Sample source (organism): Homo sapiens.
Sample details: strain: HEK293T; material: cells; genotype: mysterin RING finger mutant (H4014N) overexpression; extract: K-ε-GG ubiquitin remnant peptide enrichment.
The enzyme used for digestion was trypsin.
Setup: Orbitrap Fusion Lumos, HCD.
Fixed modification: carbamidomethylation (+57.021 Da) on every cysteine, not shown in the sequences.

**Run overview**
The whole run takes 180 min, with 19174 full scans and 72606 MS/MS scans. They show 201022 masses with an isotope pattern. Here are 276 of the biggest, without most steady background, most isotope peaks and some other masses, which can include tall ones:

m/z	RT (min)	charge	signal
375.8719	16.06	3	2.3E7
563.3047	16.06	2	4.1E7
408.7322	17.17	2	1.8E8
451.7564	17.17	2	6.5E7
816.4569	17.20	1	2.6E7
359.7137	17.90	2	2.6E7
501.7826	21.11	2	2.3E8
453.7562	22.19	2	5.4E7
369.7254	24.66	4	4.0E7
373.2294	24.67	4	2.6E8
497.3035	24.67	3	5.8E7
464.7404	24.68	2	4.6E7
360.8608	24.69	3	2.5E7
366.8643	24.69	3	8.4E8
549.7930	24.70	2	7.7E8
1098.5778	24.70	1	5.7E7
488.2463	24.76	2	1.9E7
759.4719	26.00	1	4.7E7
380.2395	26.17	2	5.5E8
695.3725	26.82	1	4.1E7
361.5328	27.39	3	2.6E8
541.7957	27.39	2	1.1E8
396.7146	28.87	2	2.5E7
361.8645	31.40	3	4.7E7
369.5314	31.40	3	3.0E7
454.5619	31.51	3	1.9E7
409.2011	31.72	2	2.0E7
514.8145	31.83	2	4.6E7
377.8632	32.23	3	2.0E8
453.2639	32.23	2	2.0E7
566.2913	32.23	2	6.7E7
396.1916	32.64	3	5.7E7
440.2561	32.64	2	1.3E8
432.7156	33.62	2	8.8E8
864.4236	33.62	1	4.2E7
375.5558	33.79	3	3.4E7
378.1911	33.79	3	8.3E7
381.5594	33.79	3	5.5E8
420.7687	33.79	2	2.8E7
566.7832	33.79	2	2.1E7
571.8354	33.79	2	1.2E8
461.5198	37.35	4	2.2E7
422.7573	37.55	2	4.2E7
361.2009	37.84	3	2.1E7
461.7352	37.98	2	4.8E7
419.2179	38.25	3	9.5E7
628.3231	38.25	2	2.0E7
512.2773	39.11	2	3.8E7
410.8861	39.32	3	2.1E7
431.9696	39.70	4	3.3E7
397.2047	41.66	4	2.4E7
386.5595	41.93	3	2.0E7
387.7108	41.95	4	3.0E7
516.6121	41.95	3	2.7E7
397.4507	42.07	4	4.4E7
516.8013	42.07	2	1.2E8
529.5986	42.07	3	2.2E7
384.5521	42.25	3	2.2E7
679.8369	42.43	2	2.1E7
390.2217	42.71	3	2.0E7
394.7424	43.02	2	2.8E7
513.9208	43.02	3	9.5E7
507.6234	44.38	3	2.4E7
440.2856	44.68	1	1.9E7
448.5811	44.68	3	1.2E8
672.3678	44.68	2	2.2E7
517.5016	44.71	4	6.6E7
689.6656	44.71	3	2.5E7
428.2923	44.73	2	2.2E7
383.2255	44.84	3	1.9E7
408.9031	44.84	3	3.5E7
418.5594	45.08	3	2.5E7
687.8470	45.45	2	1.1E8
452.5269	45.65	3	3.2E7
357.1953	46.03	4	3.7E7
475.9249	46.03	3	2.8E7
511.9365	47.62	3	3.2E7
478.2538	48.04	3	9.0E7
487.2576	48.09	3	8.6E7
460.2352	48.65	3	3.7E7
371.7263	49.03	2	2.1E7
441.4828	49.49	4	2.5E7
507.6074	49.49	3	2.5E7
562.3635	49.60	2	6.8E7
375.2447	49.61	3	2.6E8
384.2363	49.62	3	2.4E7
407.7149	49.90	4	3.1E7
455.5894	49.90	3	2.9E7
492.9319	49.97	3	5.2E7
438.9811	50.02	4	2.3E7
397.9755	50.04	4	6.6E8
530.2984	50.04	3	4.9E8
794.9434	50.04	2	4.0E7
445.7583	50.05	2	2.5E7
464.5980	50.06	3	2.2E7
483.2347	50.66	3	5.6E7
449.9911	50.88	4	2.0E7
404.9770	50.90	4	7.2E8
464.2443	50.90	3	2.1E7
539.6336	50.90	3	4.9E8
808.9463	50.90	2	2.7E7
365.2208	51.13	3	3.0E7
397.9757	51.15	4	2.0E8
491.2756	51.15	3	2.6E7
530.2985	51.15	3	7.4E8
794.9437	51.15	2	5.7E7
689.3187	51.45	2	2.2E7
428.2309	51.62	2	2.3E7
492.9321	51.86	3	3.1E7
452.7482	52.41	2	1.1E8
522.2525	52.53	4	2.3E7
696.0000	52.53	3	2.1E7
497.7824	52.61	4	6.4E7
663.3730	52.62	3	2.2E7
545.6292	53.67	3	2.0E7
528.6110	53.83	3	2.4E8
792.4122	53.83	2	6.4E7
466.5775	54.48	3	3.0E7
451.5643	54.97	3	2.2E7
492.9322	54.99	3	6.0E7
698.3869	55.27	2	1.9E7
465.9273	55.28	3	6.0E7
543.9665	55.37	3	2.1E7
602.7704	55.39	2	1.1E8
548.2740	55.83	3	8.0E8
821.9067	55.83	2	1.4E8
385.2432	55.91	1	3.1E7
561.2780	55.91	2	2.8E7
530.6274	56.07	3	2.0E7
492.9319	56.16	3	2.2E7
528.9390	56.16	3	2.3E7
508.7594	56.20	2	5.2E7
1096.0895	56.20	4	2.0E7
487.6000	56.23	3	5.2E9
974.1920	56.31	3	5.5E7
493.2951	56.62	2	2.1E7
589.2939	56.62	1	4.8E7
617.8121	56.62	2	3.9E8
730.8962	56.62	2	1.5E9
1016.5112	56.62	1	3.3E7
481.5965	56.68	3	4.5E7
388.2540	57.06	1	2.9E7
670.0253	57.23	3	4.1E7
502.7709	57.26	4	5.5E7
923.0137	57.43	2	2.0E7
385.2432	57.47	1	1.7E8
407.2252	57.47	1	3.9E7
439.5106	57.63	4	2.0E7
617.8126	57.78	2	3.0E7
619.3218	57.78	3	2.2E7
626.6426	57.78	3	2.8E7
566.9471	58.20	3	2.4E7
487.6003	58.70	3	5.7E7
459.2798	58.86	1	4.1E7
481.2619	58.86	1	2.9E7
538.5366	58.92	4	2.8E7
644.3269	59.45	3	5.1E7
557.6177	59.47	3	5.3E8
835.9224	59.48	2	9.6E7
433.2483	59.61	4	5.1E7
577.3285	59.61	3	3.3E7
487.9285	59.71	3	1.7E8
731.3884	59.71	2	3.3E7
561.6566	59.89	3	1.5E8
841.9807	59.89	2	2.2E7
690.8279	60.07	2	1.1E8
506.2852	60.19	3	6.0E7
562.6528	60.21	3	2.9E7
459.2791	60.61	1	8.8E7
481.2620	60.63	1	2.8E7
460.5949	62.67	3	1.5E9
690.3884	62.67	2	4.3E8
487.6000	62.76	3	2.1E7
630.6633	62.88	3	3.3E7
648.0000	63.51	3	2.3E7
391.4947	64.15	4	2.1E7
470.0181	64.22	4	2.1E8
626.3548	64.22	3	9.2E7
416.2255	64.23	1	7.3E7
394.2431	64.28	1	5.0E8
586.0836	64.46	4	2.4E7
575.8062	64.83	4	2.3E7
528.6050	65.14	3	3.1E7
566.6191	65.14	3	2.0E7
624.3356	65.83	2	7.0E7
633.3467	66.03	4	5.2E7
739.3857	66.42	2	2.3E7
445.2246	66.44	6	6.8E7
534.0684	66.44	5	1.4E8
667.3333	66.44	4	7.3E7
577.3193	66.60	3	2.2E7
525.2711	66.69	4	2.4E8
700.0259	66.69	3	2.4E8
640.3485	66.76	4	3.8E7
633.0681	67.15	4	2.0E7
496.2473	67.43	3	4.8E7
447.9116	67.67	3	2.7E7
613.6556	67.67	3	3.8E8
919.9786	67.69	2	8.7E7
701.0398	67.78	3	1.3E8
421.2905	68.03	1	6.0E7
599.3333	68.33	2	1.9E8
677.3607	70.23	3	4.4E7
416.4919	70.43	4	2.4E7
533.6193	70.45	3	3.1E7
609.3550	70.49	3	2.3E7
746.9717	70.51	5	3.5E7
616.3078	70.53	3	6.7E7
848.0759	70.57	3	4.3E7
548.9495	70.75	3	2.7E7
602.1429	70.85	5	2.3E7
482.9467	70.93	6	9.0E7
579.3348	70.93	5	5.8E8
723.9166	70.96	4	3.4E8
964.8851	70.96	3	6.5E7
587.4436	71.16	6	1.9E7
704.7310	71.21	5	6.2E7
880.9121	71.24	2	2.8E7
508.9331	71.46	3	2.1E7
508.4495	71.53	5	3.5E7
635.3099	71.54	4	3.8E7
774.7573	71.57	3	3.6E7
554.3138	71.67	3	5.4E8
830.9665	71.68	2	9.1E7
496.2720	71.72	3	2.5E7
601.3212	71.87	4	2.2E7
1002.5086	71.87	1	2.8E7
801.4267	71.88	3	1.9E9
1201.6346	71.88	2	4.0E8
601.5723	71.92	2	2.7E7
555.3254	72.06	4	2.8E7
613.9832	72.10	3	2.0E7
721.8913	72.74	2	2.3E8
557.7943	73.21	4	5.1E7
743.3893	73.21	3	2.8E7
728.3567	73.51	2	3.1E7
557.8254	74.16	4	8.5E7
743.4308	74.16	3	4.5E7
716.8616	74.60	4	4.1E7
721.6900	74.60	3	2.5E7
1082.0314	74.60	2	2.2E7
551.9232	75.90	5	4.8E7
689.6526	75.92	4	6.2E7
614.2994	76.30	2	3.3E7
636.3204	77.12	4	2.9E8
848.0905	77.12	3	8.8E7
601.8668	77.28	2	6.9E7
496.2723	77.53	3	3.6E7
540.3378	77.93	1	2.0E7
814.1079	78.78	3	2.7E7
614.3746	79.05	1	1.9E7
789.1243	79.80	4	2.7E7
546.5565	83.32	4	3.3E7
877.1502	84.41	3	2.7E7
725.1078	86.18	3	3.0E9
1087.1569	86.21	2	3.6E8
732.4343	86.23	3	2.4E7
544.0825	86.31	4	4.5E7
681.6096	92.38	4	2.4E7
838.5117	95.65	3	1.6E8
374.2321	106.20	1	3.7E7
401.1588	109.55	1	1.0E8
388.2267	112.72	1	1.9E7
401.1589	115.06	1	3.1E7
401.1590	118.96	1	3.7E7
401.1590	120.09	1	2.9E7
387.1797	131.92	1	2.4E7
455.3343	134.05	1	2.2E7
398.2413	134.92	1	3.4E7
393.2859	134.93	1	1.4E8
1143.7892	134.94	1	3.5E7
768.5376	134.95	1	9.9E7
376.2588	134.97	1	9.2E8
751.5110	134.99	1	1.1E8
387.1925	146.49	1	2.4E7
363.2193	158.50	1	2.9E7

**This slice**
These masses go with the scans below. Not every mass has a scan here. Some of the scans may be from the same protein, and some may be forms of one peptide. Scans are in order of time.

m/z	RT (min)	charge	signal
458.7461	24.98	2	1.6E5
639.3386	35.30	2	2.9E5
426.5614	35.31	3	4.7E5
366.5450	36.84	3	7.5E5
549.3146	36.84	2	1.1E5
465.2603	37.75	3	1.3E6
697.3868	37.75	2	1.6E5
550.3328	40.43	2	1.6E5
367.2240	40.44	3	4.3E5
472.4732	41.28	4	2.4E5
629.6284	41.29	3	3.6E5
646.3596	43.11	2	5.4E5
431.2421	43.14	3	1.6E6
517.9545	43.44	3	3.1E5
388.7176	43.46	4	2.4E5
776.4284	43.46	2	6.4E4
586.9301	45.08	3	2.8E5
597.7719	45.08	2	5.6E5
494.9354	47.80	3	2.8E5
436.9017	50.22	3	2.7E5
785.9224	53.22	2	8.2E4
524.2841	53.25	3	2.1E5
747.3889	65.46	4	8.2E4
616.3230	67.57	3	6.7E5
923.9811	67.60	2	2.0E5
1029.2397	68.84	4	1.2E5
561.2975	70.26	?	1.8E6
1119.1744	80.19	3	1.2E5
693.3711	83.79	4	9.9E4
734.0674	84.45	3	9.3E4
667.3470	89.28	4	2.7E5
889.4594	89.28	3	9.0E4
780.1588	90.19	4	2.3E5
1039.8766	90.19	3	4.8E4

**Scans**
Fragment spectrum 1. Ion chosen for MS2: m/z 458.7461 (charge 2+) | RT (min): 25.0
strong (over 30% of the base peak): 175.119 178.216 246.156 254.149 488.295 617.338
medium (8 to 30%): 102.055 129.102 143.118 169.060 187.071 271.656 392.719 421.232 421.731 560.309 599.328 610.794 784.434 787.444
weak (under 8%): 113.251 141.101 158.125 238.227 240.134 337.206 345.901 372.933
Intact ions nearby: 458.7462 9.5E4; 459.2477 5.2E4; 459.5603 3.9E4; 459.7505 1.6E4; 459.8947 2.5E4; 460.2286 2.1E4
Annotated peaks: a1 102.055 | b2-H2O 169.060 | y1 175.119 | b2 187.071 | y2 246.156 | y3 488.295 | y4-H2O 599.328 | y4 617.338 | y6 787.444
Top hit: EGIEK(gg)AR
Match confidence: 0.99
Protein: Vigilin (HDLBP, Q00341)

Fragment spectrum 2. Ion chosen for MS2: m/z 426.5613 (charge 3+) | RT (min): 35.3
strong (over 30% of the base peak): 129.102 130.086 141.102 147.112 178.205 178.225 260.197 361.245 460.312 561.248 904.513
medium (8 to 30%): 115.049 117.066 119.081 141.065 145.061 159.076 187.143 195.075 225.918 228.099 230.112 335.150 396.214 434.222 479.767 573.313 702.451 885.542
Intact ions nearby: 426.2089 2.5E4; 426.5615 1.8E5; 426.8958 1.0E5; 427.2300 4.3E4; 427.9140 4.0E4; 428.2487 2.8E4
Annotated peaks: a2 117.066 | y1-H2O 129.102 | y1-NH3 130.086 | internal GT-H2O 141.065 | b2 145.061 | y1 147.112 | internal GT 159.076 | b3-H2O 228.099 | internal TQ 230.112 | y2 260.197 | y3 361.245 | y4 460.312 | y5 702.451 | y7 904.513
Top hit: SGTQSDK(gg)VTLK
Match confidence: 0.99
Protein: Vigilin (HDLBP, Q00341)

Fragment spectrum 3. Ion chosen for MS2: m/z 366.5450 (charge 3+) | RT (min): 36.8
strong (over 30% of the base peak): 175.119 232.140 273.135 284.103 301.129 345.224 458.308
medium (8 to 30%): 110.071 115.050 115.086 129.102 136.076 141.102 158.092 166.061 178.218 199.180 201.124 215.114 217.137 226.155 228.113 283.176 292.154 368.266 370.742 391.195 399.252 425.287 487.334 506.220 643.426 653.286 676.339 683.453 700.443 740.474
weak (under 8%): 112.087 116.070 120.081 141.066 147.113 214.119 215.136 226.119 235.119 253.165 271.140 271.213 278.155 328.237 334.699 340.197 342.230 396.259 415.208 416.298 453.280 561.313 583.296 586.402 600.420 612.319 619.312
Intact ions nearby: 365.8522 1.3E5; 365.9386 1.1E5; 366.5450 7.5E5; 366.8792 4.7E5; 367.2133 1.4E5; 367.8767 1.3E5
Annotated peaks: imm H 110.071 | imm R-NH3 112.087 | imm Y 136.076 | y1-NH3 158.092 | y1 175.119 | y2-NH3 215.114 | y2 232.140 | internal HP 235.119 | a2 273.135 | b2 301.129 | internal PK(gg) 340.197 | y3 345.224 | y6(2+) 399.252 | internal PK(gg)I 453.280 | y4 458.308 | y5 700.443
Top hit: YHPK(gg)IIGR
Match confidence: 0.99
Protein: Vigilin (HDLBP, Q00341)

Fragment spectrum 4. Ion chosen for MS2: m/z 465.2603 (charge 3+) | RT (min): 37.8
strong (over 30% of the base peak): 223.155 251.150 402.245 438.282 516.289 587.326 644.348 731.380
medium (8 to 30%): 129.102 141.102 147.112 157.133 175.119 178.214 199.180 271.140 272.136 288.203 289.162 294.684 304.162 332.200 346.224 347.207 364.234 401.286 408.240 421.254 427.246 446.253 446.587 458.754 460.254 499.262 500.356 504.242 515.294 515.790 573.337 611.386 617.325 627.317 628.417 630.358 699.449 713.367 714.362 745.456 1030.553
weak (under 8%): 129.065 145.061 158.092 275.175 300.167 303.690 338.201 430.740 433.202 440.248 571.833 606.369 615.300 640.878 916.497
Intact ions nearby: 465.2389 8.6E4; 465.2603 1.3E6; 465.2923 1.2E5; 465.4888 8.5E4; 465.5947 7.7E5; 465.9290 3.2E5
Annotated peaks: internal GA 129.065 | internal SG 145.061 | y1-NH3 158.092 | y1 175.119 | a2 223.155 | b2 251.150 | y2-NH3 272.136 | y2 289.162 | internal GK(gg) 300.167 | b5(2+) 332.200 | b3-H2O 346.224 | b3 364.234 | y3 402.245 | b4 421.254 | b8-H2O(2+) 430.740 | y4-NH3 499.262 | y4 516.289 | y5 587.326 | y6-NH3 627.317 | y6 644.348 | y7-H2O 713.367 | y7 731.380
Top hit: HLIGK(gg)SGANINR
Match confidence: 0.99
Protein: Vigilin (HDLBP, Q00341)

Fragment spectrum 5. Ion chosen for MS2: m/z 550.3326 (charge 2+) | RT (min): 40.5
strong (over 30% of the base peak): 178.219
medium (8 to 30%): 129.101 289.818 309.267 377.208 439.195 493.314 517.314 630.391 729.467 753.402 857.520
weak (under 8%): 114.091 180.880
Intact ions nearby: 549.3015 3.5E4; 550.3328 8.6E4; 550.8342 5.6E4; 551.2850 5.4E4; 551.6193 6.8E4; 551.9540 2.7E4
Annotated peaks: y4 517.314 | y5 630.391 | y6 729.467 | y8 857.520
Top hit: K(gg)GAVITQIR
Match confidence: 0.99
Protein: Vigilin (HDLBP, Q00341)

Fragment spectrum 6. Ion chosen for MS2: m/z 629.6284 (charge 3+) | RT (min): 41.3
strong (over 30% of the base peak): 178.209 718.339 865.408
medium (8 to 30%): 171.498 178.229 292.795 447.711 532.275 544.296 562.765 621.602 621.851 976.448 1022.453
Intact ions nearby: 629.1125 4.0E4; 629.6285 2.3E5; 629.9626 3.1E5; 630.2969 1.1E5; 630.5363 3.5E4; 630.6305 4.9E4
Annotated peaks: b6(2+) 447.711 | y5 532.275 | y7 718.339 | y8 865.408 | y9-NH3 976.448
Top hit: K(gg)YKDMNQFGEGEQAK
Match confidence: 0.55
Other candidates: KYK(gg)DMNQFGEGEQAK (0.35)
Positional isomers that this scan does not fully resolve.
Protein: Vigilin (HDLBP, Q00341)

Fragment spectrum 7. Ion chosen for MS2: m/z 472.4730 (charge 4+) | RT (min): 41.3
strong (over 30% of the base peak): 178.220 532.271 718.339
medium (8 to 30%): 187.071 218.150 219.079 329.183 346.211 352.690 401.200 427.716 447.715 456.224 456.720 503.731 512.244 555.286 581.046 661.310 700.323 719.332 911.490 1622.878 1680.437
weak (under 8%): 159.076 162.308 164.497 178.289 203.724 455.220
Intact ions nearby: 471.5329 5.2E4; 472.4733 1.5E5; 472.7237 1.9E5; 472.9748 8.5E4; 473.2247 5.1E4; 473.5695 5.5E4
Annotated peaks: y2 218.150 | y3-NH3 329.183 | y3 346.211 | b6(2+) 447.715 | y5 532.271 | y6 661.310 | y7-H2O 700.323 | y7 718.339
Top hit: K(gg)YKDMNQFGEGEQAK
Match confidence: 0.55
Other candidates: KYK(gg)DMNQFGEGEQAK (0.30)
Positional isomers that this scan does not fully resolve.
Protein: Vigilin (HDLBP, Q00341)

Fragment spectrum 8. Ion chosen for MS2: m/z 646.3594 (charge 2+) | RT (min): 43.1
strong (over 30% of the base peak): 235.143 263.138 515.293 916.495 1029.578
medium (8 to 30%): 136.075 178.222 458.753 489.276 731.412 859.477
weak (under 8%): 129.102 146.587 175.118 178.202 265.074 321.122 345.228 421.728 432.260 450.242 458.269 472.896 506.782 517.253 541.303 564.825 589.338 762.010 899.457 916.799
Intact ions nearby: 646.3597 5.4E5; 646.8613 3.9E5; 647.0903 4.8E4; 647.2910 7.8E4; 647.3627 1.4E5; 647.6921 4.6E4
Annotated peaks: imm Y 136.075 | y1 175.118 | a2 235.143 | b2 263.138 | y3 345.228 | b7-H2O(2+) 421.728 | y4 432.260 | y8-NH3(2+) 450.242 | y8(2+) 458.753 | y5 489.276 | y9-NH3(2+) 506.782 | y9(2+) 515.293 | y10(2+) 564.825 | y6 731.412 | y7 859.477 | y8-NH3 899.457 | y8 916.495 | y9 1029.578
Top hit: YVIGQK(gg)GSGIR
Match confidence: 0.99
Protein: Vigilin (HDLBP, Q00341)

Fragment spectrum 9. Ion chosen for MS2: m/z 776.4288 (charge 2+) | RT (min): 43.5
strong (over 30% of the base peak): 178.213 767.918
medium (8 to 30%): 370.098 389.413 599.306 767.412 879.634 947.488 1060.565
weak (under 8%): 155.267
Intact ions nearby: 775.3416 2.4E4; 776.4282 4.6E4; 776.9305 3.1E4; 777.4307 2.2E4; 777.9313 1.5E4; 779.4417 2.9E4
Annotated peaks: y9(2+) 599.306 | prec-H2O(2+) 767.412 | prec-NH3(2+) 767.918 | y7 947.488 | y8 1060.565
Top hit: QLLHLAEEK(gg)QTK
Match confidence: 0.80
Other candidates: QLLHLAEEKQTK(gg) (0.05)
Positional isomers that this scan does not fully resolve.
Protein: Vigilin (HDLBP, Q00341)

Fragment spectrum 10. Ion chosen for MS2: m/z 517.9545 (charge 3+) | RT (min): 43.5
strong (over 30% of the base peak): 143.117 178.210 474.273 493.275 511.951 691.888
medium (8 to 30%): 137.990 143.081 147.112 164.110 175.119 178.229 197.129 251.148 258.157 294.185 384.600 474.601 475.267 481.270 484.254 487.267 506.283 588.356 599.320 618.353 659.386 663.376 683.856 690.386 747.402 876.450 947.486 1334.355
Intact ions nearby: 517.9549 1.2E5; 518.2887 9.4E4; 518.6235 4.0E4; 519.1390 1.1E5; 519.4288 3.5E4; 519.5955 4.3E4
Annotated peaks: y1 147.112 | b5-H2O(2+) 294.185 | b4-H2O 474.273 | b4-NH3 475.267 | prec-H2O(3+) 511.951 | b5-NH3 588.356 | y9(2+) 599.320 | y4 618.353 | b6-NH3 659.386 | y5 747.402 | y6 876.450 | y7 947.486
Top hit: QLLHLAEEK(gg)QTK
Match confidence: 0.90
Other candidates: QLLHLAEEKQTK(gg) (0.10)
Positional isomers that this scan does not fully resolve.
Protein: Vigilin (HDLBP, Q00341)

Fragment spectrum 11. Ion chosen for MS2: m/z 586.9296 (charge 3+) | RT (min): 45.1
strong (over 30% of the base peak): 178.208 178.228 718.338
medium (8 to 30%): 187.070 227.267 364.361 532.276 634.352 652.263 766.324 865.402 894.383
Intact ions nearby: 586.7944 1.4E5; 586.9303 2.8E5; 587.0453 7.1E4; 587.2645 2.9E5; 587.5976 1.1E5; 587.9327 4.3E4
Annotated peaks: y5 532.276 | y7 718.338 | b5 766.324 | y8 865.402 | b6 894.383
Top hit: YK(gg)DMNQFGEGEQAK
Match confidence: 0.90
Protein: Vigilin (HDLBP, Q00341)

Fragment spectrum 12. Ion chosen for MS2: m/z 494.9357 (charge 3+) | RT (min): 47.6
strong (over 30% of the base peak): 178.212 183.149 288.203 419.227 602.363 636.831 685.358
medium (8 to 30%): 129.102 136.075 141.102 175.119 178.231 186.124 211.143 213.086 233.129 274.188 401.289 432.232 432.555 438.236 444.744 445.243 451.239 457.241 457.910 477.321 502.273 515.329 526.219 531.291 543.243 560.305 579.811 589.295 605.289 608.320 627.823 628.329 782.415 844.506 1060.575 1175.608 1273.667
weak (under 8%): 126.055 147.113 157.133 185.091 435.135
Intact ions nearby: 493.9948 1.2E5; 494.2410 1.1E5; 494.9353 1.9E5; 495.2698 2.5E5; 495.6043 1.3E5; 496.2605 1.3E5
Annotated peaks: y1 175.119 | a2 183.149 | internal PD-CO 185.091 | b2 211.143 | internal PD 213.086 | y2 288.203 | y3 401.289 | y11(3+) 457.241 | y4 515.329 | internal PPDSE 526.219 | b10-H2O(2+) 589.295 | y5 602.363 | y10-H2O(2+) 627.823 | y10-H2O(2+) M+1 628.329 | y10(2+) 636.831 | y11(2+) 685.358 | y6 844.506 | y8 1060.575 | y9 1175.608
Top hit: IPPDSEK(gg)SNLIR
Match confidence: 0.99
Protein: Vigilin (HDLBP, Q00341)

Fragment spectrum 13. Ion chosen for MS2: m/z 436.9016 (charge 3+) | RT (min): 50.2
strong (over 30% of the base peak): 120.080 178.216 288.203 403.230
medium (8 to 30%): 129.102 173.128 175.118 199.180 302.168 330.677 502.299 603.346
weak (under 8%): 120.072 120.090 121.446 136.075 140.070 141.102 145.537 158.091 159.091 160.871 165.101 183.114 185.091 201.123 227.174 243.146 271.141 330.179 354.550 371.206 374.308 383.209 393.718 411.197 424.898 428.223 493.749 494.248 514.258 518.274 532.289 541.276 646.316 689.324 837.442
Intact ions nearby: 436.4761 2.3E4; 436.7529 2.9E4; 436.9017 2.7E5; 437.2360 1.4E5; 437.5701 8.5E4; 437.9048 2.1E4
Annotated peaks: imm F 120.080 | y1-NH3 158.091 | internal TV-CO 173.128 | y1 175.118 | internal TV-H2O 183.114 | internal TV 201.123 | b4-H2O(2+) 271.141 | y2 288.203 | internal K(gg)S 330.179 | y3 403.230 | y4 502.299 | b4-H2O 541.276 | y5 603.346 | b5-NH3 689.324 | y7 837.442
Top hit: QTK(gg)SFTVDIR
Match confidence: 0.99
Protein: Vigilin (HDLBP, Q00341)

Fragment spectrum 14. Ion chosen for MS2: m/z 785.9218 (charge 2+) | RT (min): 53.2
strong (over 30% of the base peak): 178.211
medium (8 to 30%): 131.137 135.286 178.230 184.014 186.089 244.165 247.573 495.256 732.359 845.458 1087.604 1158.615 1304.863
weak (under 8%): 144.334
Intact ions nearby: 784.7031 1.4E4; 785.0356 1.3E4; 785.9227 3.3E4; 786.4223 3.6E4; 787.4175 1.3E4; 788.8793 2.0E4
Annotated peaks: b2 186.089 | y2 244.165 | y6 732.359 | y7 845.458 | y8 1087.604 | y9 1158.615
Top hit: GQNLAK(gg)ITQQMPK
Match confidence: 0.99
Protein: Vigilin (HDLBP, Q00341)

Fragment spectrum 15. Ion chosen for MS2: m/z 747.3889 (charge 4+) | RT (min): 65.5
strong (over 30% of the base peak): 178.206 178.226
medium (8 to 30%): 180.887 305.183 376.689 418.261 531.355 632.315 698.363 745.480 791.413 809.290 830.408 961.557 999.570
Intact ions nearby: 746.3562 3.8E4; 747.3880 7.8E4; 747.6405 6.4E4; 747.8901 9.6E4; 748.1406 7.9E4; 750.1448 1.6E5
Annotated peaks: y3 305.183 | y4 418.261 | y5 531.355 | b11-H2O(2+) 698.363 | y7 745.480 | b13(2+) 791.413 | b7 830.408 | y9 961.557
Top hit: IREESNTK(gg)IDLPAENSNSETIIITGK
Match confidence: 0.90
Protein: Vigilin (HDLBP, Q00341)

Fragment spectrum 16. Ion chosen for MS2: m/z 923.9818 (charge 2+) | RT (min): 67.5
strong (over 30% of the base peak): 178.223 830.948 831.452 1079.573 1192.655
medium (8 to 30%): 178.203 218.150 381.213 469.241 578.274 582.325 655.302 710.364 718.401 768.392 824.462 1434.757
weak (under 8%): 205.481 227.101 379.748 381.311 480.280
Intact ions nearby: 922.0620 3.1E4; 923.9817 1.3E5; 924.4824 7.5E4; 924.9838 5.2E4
Annotated peaks: y2 218.150 | internal EP 227.101 | y3 381.213 | internal PEK(gg) 469.241 | y4 480.280 | internal PEK(gg)L 582.325 | b5 655.302 | y6 710.364 | b6 768.392 | y14(2+) 830.948 | y14(2+) M+1 831.452 | y10 1079.573 | y11 1192.655
Top hit: GEPEK(gg)LGQALTEVYAK
Match confidence: 0.90
Protein: Vigilin (HDLBP, Q00341)

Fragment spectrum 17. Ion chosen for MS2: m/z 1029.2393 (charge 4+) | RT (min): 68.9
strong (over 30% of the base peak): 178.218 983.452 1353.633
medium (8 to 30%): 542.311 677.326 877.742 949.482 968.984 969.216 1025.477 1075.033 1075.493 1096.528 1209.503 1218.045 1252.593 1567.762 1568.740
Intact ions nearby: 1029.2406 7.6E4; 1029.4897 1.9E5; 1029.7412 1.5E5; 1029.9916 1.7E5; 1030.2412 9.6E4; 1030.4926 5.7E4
Annotated peaks: y11(2+) 677.326 | b8 949.482 | b17(2+) 983.452 | y18(2+) 1075.033 | b9 1096.528 | y10 1252.593 | y11 1353.633 | y13 1567.762
Top hit: LEHDVNIQFPDKDDGNQPQDQITITGYEK(gg)NTEAAR
Match confidence: 0.60
Other candidates: another sequence or form (0.40)
Protein: Vigilin (HDLBP, Q00341), if the peptide is right

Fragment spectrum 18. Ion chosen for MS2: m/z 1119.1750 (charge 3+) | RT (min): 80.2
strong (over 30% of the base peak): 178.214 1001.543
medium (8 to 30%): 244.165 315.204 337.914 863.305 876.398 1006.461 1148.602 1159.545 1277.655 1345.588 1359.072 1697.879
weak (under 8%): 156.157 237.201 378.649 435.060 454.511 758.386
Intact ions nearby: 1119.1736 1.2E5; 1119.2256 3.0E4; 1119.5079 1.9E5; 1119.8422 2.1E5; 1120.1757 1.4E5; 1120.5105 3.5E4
Annotated peaks: y2 244.165 | y3 315.204 | y10 1001.543 | y11 1148.602 | y12 1277.655 | b12 1345.588
Top hit: DAPWTASSSEK(gg)APDMSSSEEFPSFGAQVAPK
Match confidence: 0.60
Other candidates: another sequence or form (0.40)
Protein: Vigilin (HDLBP, Q00341), if the peptide is right

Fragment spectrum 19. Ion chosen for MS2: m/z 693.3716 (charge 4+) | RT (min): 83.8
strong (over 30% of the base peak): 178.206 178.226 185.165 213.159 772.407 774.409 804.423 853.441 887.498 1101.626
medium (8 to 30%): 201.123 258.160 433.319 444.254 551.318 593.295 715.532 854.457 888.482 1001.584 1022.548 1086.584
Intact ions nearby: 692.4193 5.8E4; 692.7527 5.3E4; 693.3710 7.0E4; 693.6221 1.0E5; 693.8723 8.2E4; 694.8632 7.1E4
Annotated peaks: a2 185.165 | b2 213.159 | y8(2+) 444.254 | y10(2+) 551.318 | y7 774.409 | y21(3+) 804.423 | y22(3+) 853.441 | y8 887.498 | y10 1101.626
Top hit: VIFPAAEDK(gg)DQDLITIIGKEDAVR
Match confidence: 0.60
Other candidates: another sequence or form (0.40)
Protein: Vigilin (HDLBP, Q00341), if the peptide is right

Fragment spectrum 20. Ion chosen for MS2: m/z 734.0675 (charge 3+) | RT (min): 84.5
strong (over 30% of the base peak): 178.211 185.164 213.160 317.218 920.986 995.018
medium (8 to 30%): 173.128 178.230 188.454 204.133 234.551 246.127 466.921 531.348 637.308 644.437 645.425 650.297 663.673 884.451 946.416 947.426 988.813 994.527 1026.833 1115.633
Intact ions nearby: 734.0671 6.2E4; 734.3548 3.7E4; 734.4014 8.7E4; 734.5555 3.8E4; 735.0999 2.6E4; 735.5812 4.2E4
Annotated peaks: a2 185.164 | y2 204.133 | b2 213.160 | y3 317.218 | y5 531.348 | y6 644.437 | y16(2+) 920.986 | y17(2+) 994.527 | y10 1115.633
Top hit: VIFPAAEDK(gg)DQDLITIIGK
Match confidence: 0.90
Protein: Vigilin (HDLBP, Q00341)

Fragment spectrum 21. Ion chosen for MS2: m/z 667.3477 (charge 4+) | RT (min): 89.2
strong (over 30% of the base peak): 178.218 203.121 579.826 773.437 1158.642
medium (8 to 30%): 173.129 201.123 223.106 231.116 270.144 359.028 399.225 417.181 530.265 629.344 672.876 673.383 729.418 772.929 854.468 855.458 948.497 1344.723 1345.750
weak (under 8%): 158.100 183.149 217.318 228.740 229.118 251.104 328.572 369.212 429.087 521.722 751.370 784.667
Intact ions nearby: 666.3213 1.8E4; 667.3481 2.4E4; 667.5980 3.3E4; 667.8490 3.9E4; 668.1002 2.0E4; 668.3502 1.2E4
Annotated peaks: internal SI-CO 173.129 | internal SI 201.123 | a2 203.121 | internal SY-CO 223.106 | internal DL 229.118 | b2 231.116 | internal SY 251.104 | internal VADL 399.225 | b4 417.181 | b5 530.265 | y8(2+) 579.826 | y10(2+) 672.876 | y10(2+) M+1 673.383 | y11(2+) 729.418 | y12(2+) 772.929 | y12(2+) M+1 773.437 | y13(2+) 854.468 | y8 1158.642
Top hit: MVADLVENSYSISVPIFK(gg)QFHK
Match confidence: 0.85
Other candidates: another sequence or form (0.15)
Protein: Vigilin (HDLBP, Q00341)

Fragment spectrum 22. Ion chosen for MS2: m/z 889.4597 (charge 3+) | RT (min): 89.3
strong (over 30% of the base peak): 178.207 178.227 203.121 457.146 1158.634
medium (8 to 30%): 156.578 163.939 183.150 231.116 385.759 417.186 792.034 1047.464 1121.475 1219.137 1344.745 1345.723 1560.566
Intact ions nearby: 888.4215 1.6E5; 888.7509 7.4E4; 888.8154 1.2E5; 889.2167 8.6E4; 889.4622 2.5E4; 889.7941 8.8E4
Same neutral mass as scan 21, in a different charge state and at about the same time. Shared peaks include that scan's b2, b4 and y8.
Annotated peaks: a2 203.121 | b2 231.116 | b4 417.186 | y8 1158.634 | y10 1344.745
Top hit: MVADLVENSYSISVPIFK(gg)QFHK
Match confidence: 0.60
Other candidates: another sequence or form (0.40)
Protein: Vigilin (HDLBP, Q00341), if the peptide is right

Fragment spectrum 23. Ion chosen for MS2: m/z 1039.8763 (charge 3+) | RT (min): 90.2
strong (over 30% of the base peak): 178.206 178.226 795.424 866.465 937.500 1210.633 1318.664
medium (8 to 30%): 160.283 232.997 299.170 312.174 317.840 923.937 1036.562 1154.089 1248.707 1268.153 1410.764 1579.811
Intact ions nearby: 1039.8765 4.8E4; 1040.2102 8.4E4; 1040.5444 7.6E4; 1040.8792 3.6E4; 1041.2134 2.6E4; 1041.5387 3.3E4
Annotated peaks: b3 299.170 | y2 312.174 | y6 795.424 | y7 866.465 | y8 937.500 | y9 1036.562 | y11 1210.633 | y13 1410.764
Top hit: LGQALTEVYAK(gg)ANSFTVSSVAAPSWLHR
Match confidence: 0.90
Protein: Vigilin (HDLBP, Q00341)

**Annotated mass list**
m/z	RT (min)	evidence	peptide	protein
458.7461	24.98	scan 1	EGIEK(gg)AR	HDLBP
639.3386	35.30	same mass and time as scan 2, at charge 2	SGTQSDK(gg)VTLK	HDLBP
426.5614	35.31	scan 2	SGTQSDK(gg)VTLK	HDLBP
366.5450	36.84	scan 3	YHPK(gg)IIGR	HDLBP
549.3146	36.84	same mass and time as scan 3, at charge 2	YHPK(gg)IIGR	HDLBP
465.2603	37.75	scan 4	HLIGK(gg)SGANINR	HDLBP
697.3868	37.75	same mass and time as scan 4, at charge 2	HLIGK(gg)SGANINR	HDLBP
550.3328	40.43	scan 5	K(gg)GAVITQIR	HDLBP
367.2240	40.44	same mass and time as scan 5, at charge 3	K(gg)GAVITQIR	HDLBP
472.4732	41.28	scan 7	K(gg)YKDMNQFGEGEQAK (site uncertain)	HDLBP
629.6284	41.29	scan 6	K(gg)YKDMNQFGEGEQAK (site uncertain)	HDLBP
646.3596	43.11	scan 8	YVIGQK(gg)GSGIR	HDLBP
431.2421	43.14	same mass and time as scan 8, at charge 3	YVIGQK(gg)GSGIR	HDLBP
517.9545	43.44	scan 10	QLLHLAEEK(gg)QTK (site uncertain)	HDLBP
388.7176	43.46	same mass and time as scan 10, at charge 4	QLLHLAEEK(gg)QTK (site uncertain)	HDLBP
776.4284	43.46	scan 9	QLLHLAEEK(gg)QTK (site uncertain)	HDLBP
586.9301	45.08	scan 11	YK(gg)DMNQFGEGEQAK	HDLBP
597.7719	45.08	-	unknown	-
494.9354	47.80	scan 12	IPPDSEK(gg)SNLIR	HDLBP
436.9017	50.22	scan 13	QTK(gg)SFTVDIR	HDLBP
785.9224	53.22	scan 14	GQNLAK(gg)ITQQMPK	HDLBP
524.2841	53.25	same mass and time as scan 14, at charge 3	GQNLAK(gg)ITQQMPK	HDLBP
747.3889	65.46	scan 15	IREESNTK(gg)IDLPAENSNSETIIITGK	HDLBP
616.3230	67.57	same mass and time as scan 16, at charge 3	GEPEK(gg)LGQALTEVYAK	HDLBP
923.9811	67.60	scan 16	GEPEK(gg)LGQALTEVYAK	HDLBP
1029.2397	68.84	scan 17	LEHDVNIQFPDKDDGNQPQDQITITGYEK(gg)NTEAAR (uncertain)	HDLBP, if the peptide is right
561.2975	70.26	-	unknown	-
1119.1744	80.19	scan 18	DAPWTASSSEK(gg)APDMSSSEEFPSFGAQVAPK (uncertain)	HDLBP, if the peptide is right
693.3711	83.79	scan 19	VIFPAAEDK(gg)DQDLITIIGKEDAVR (uncertain)	HDLBP, if the peptide is right
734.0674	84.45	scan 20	VIFPAAEDK(gg)DQDLITIIGK	HDLBP
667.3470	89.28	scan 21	MVADLVENSYSISVPIFK(gg)QFHK	HDLBP
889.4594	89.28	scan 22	MVADLVENSYSISVPIFK(gg)QFHK (uncertain)	HDLBP, if the peptide is right
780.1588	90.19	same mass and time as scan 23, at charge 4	LGQALTEVYAK(gg)ANSFTVSSVAAPSWLHR	HDLBP
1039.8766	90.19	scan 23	LGQALTEVYAK(gg)ANSFTVSSVAAPSWLHR	HDLBP

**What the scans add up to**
- Scans 1, 2, 3, 4, 5, 6, 7, 8, 9, 10, 11, 12, 13, 14, 15, 16, 20, 21 and 23: 17 peptides of Vigilin (HDLBP, Q00341). These scans cover residues 88-102, 203-209, 345-377, 384-396, 449-460, 471-482, 573-594, 607-632, 715-733, 761-779, 840-850, 986-996 and 1063-1079 of its 1268 residues. Scans 17, 18, 19 and 22 may belong here too.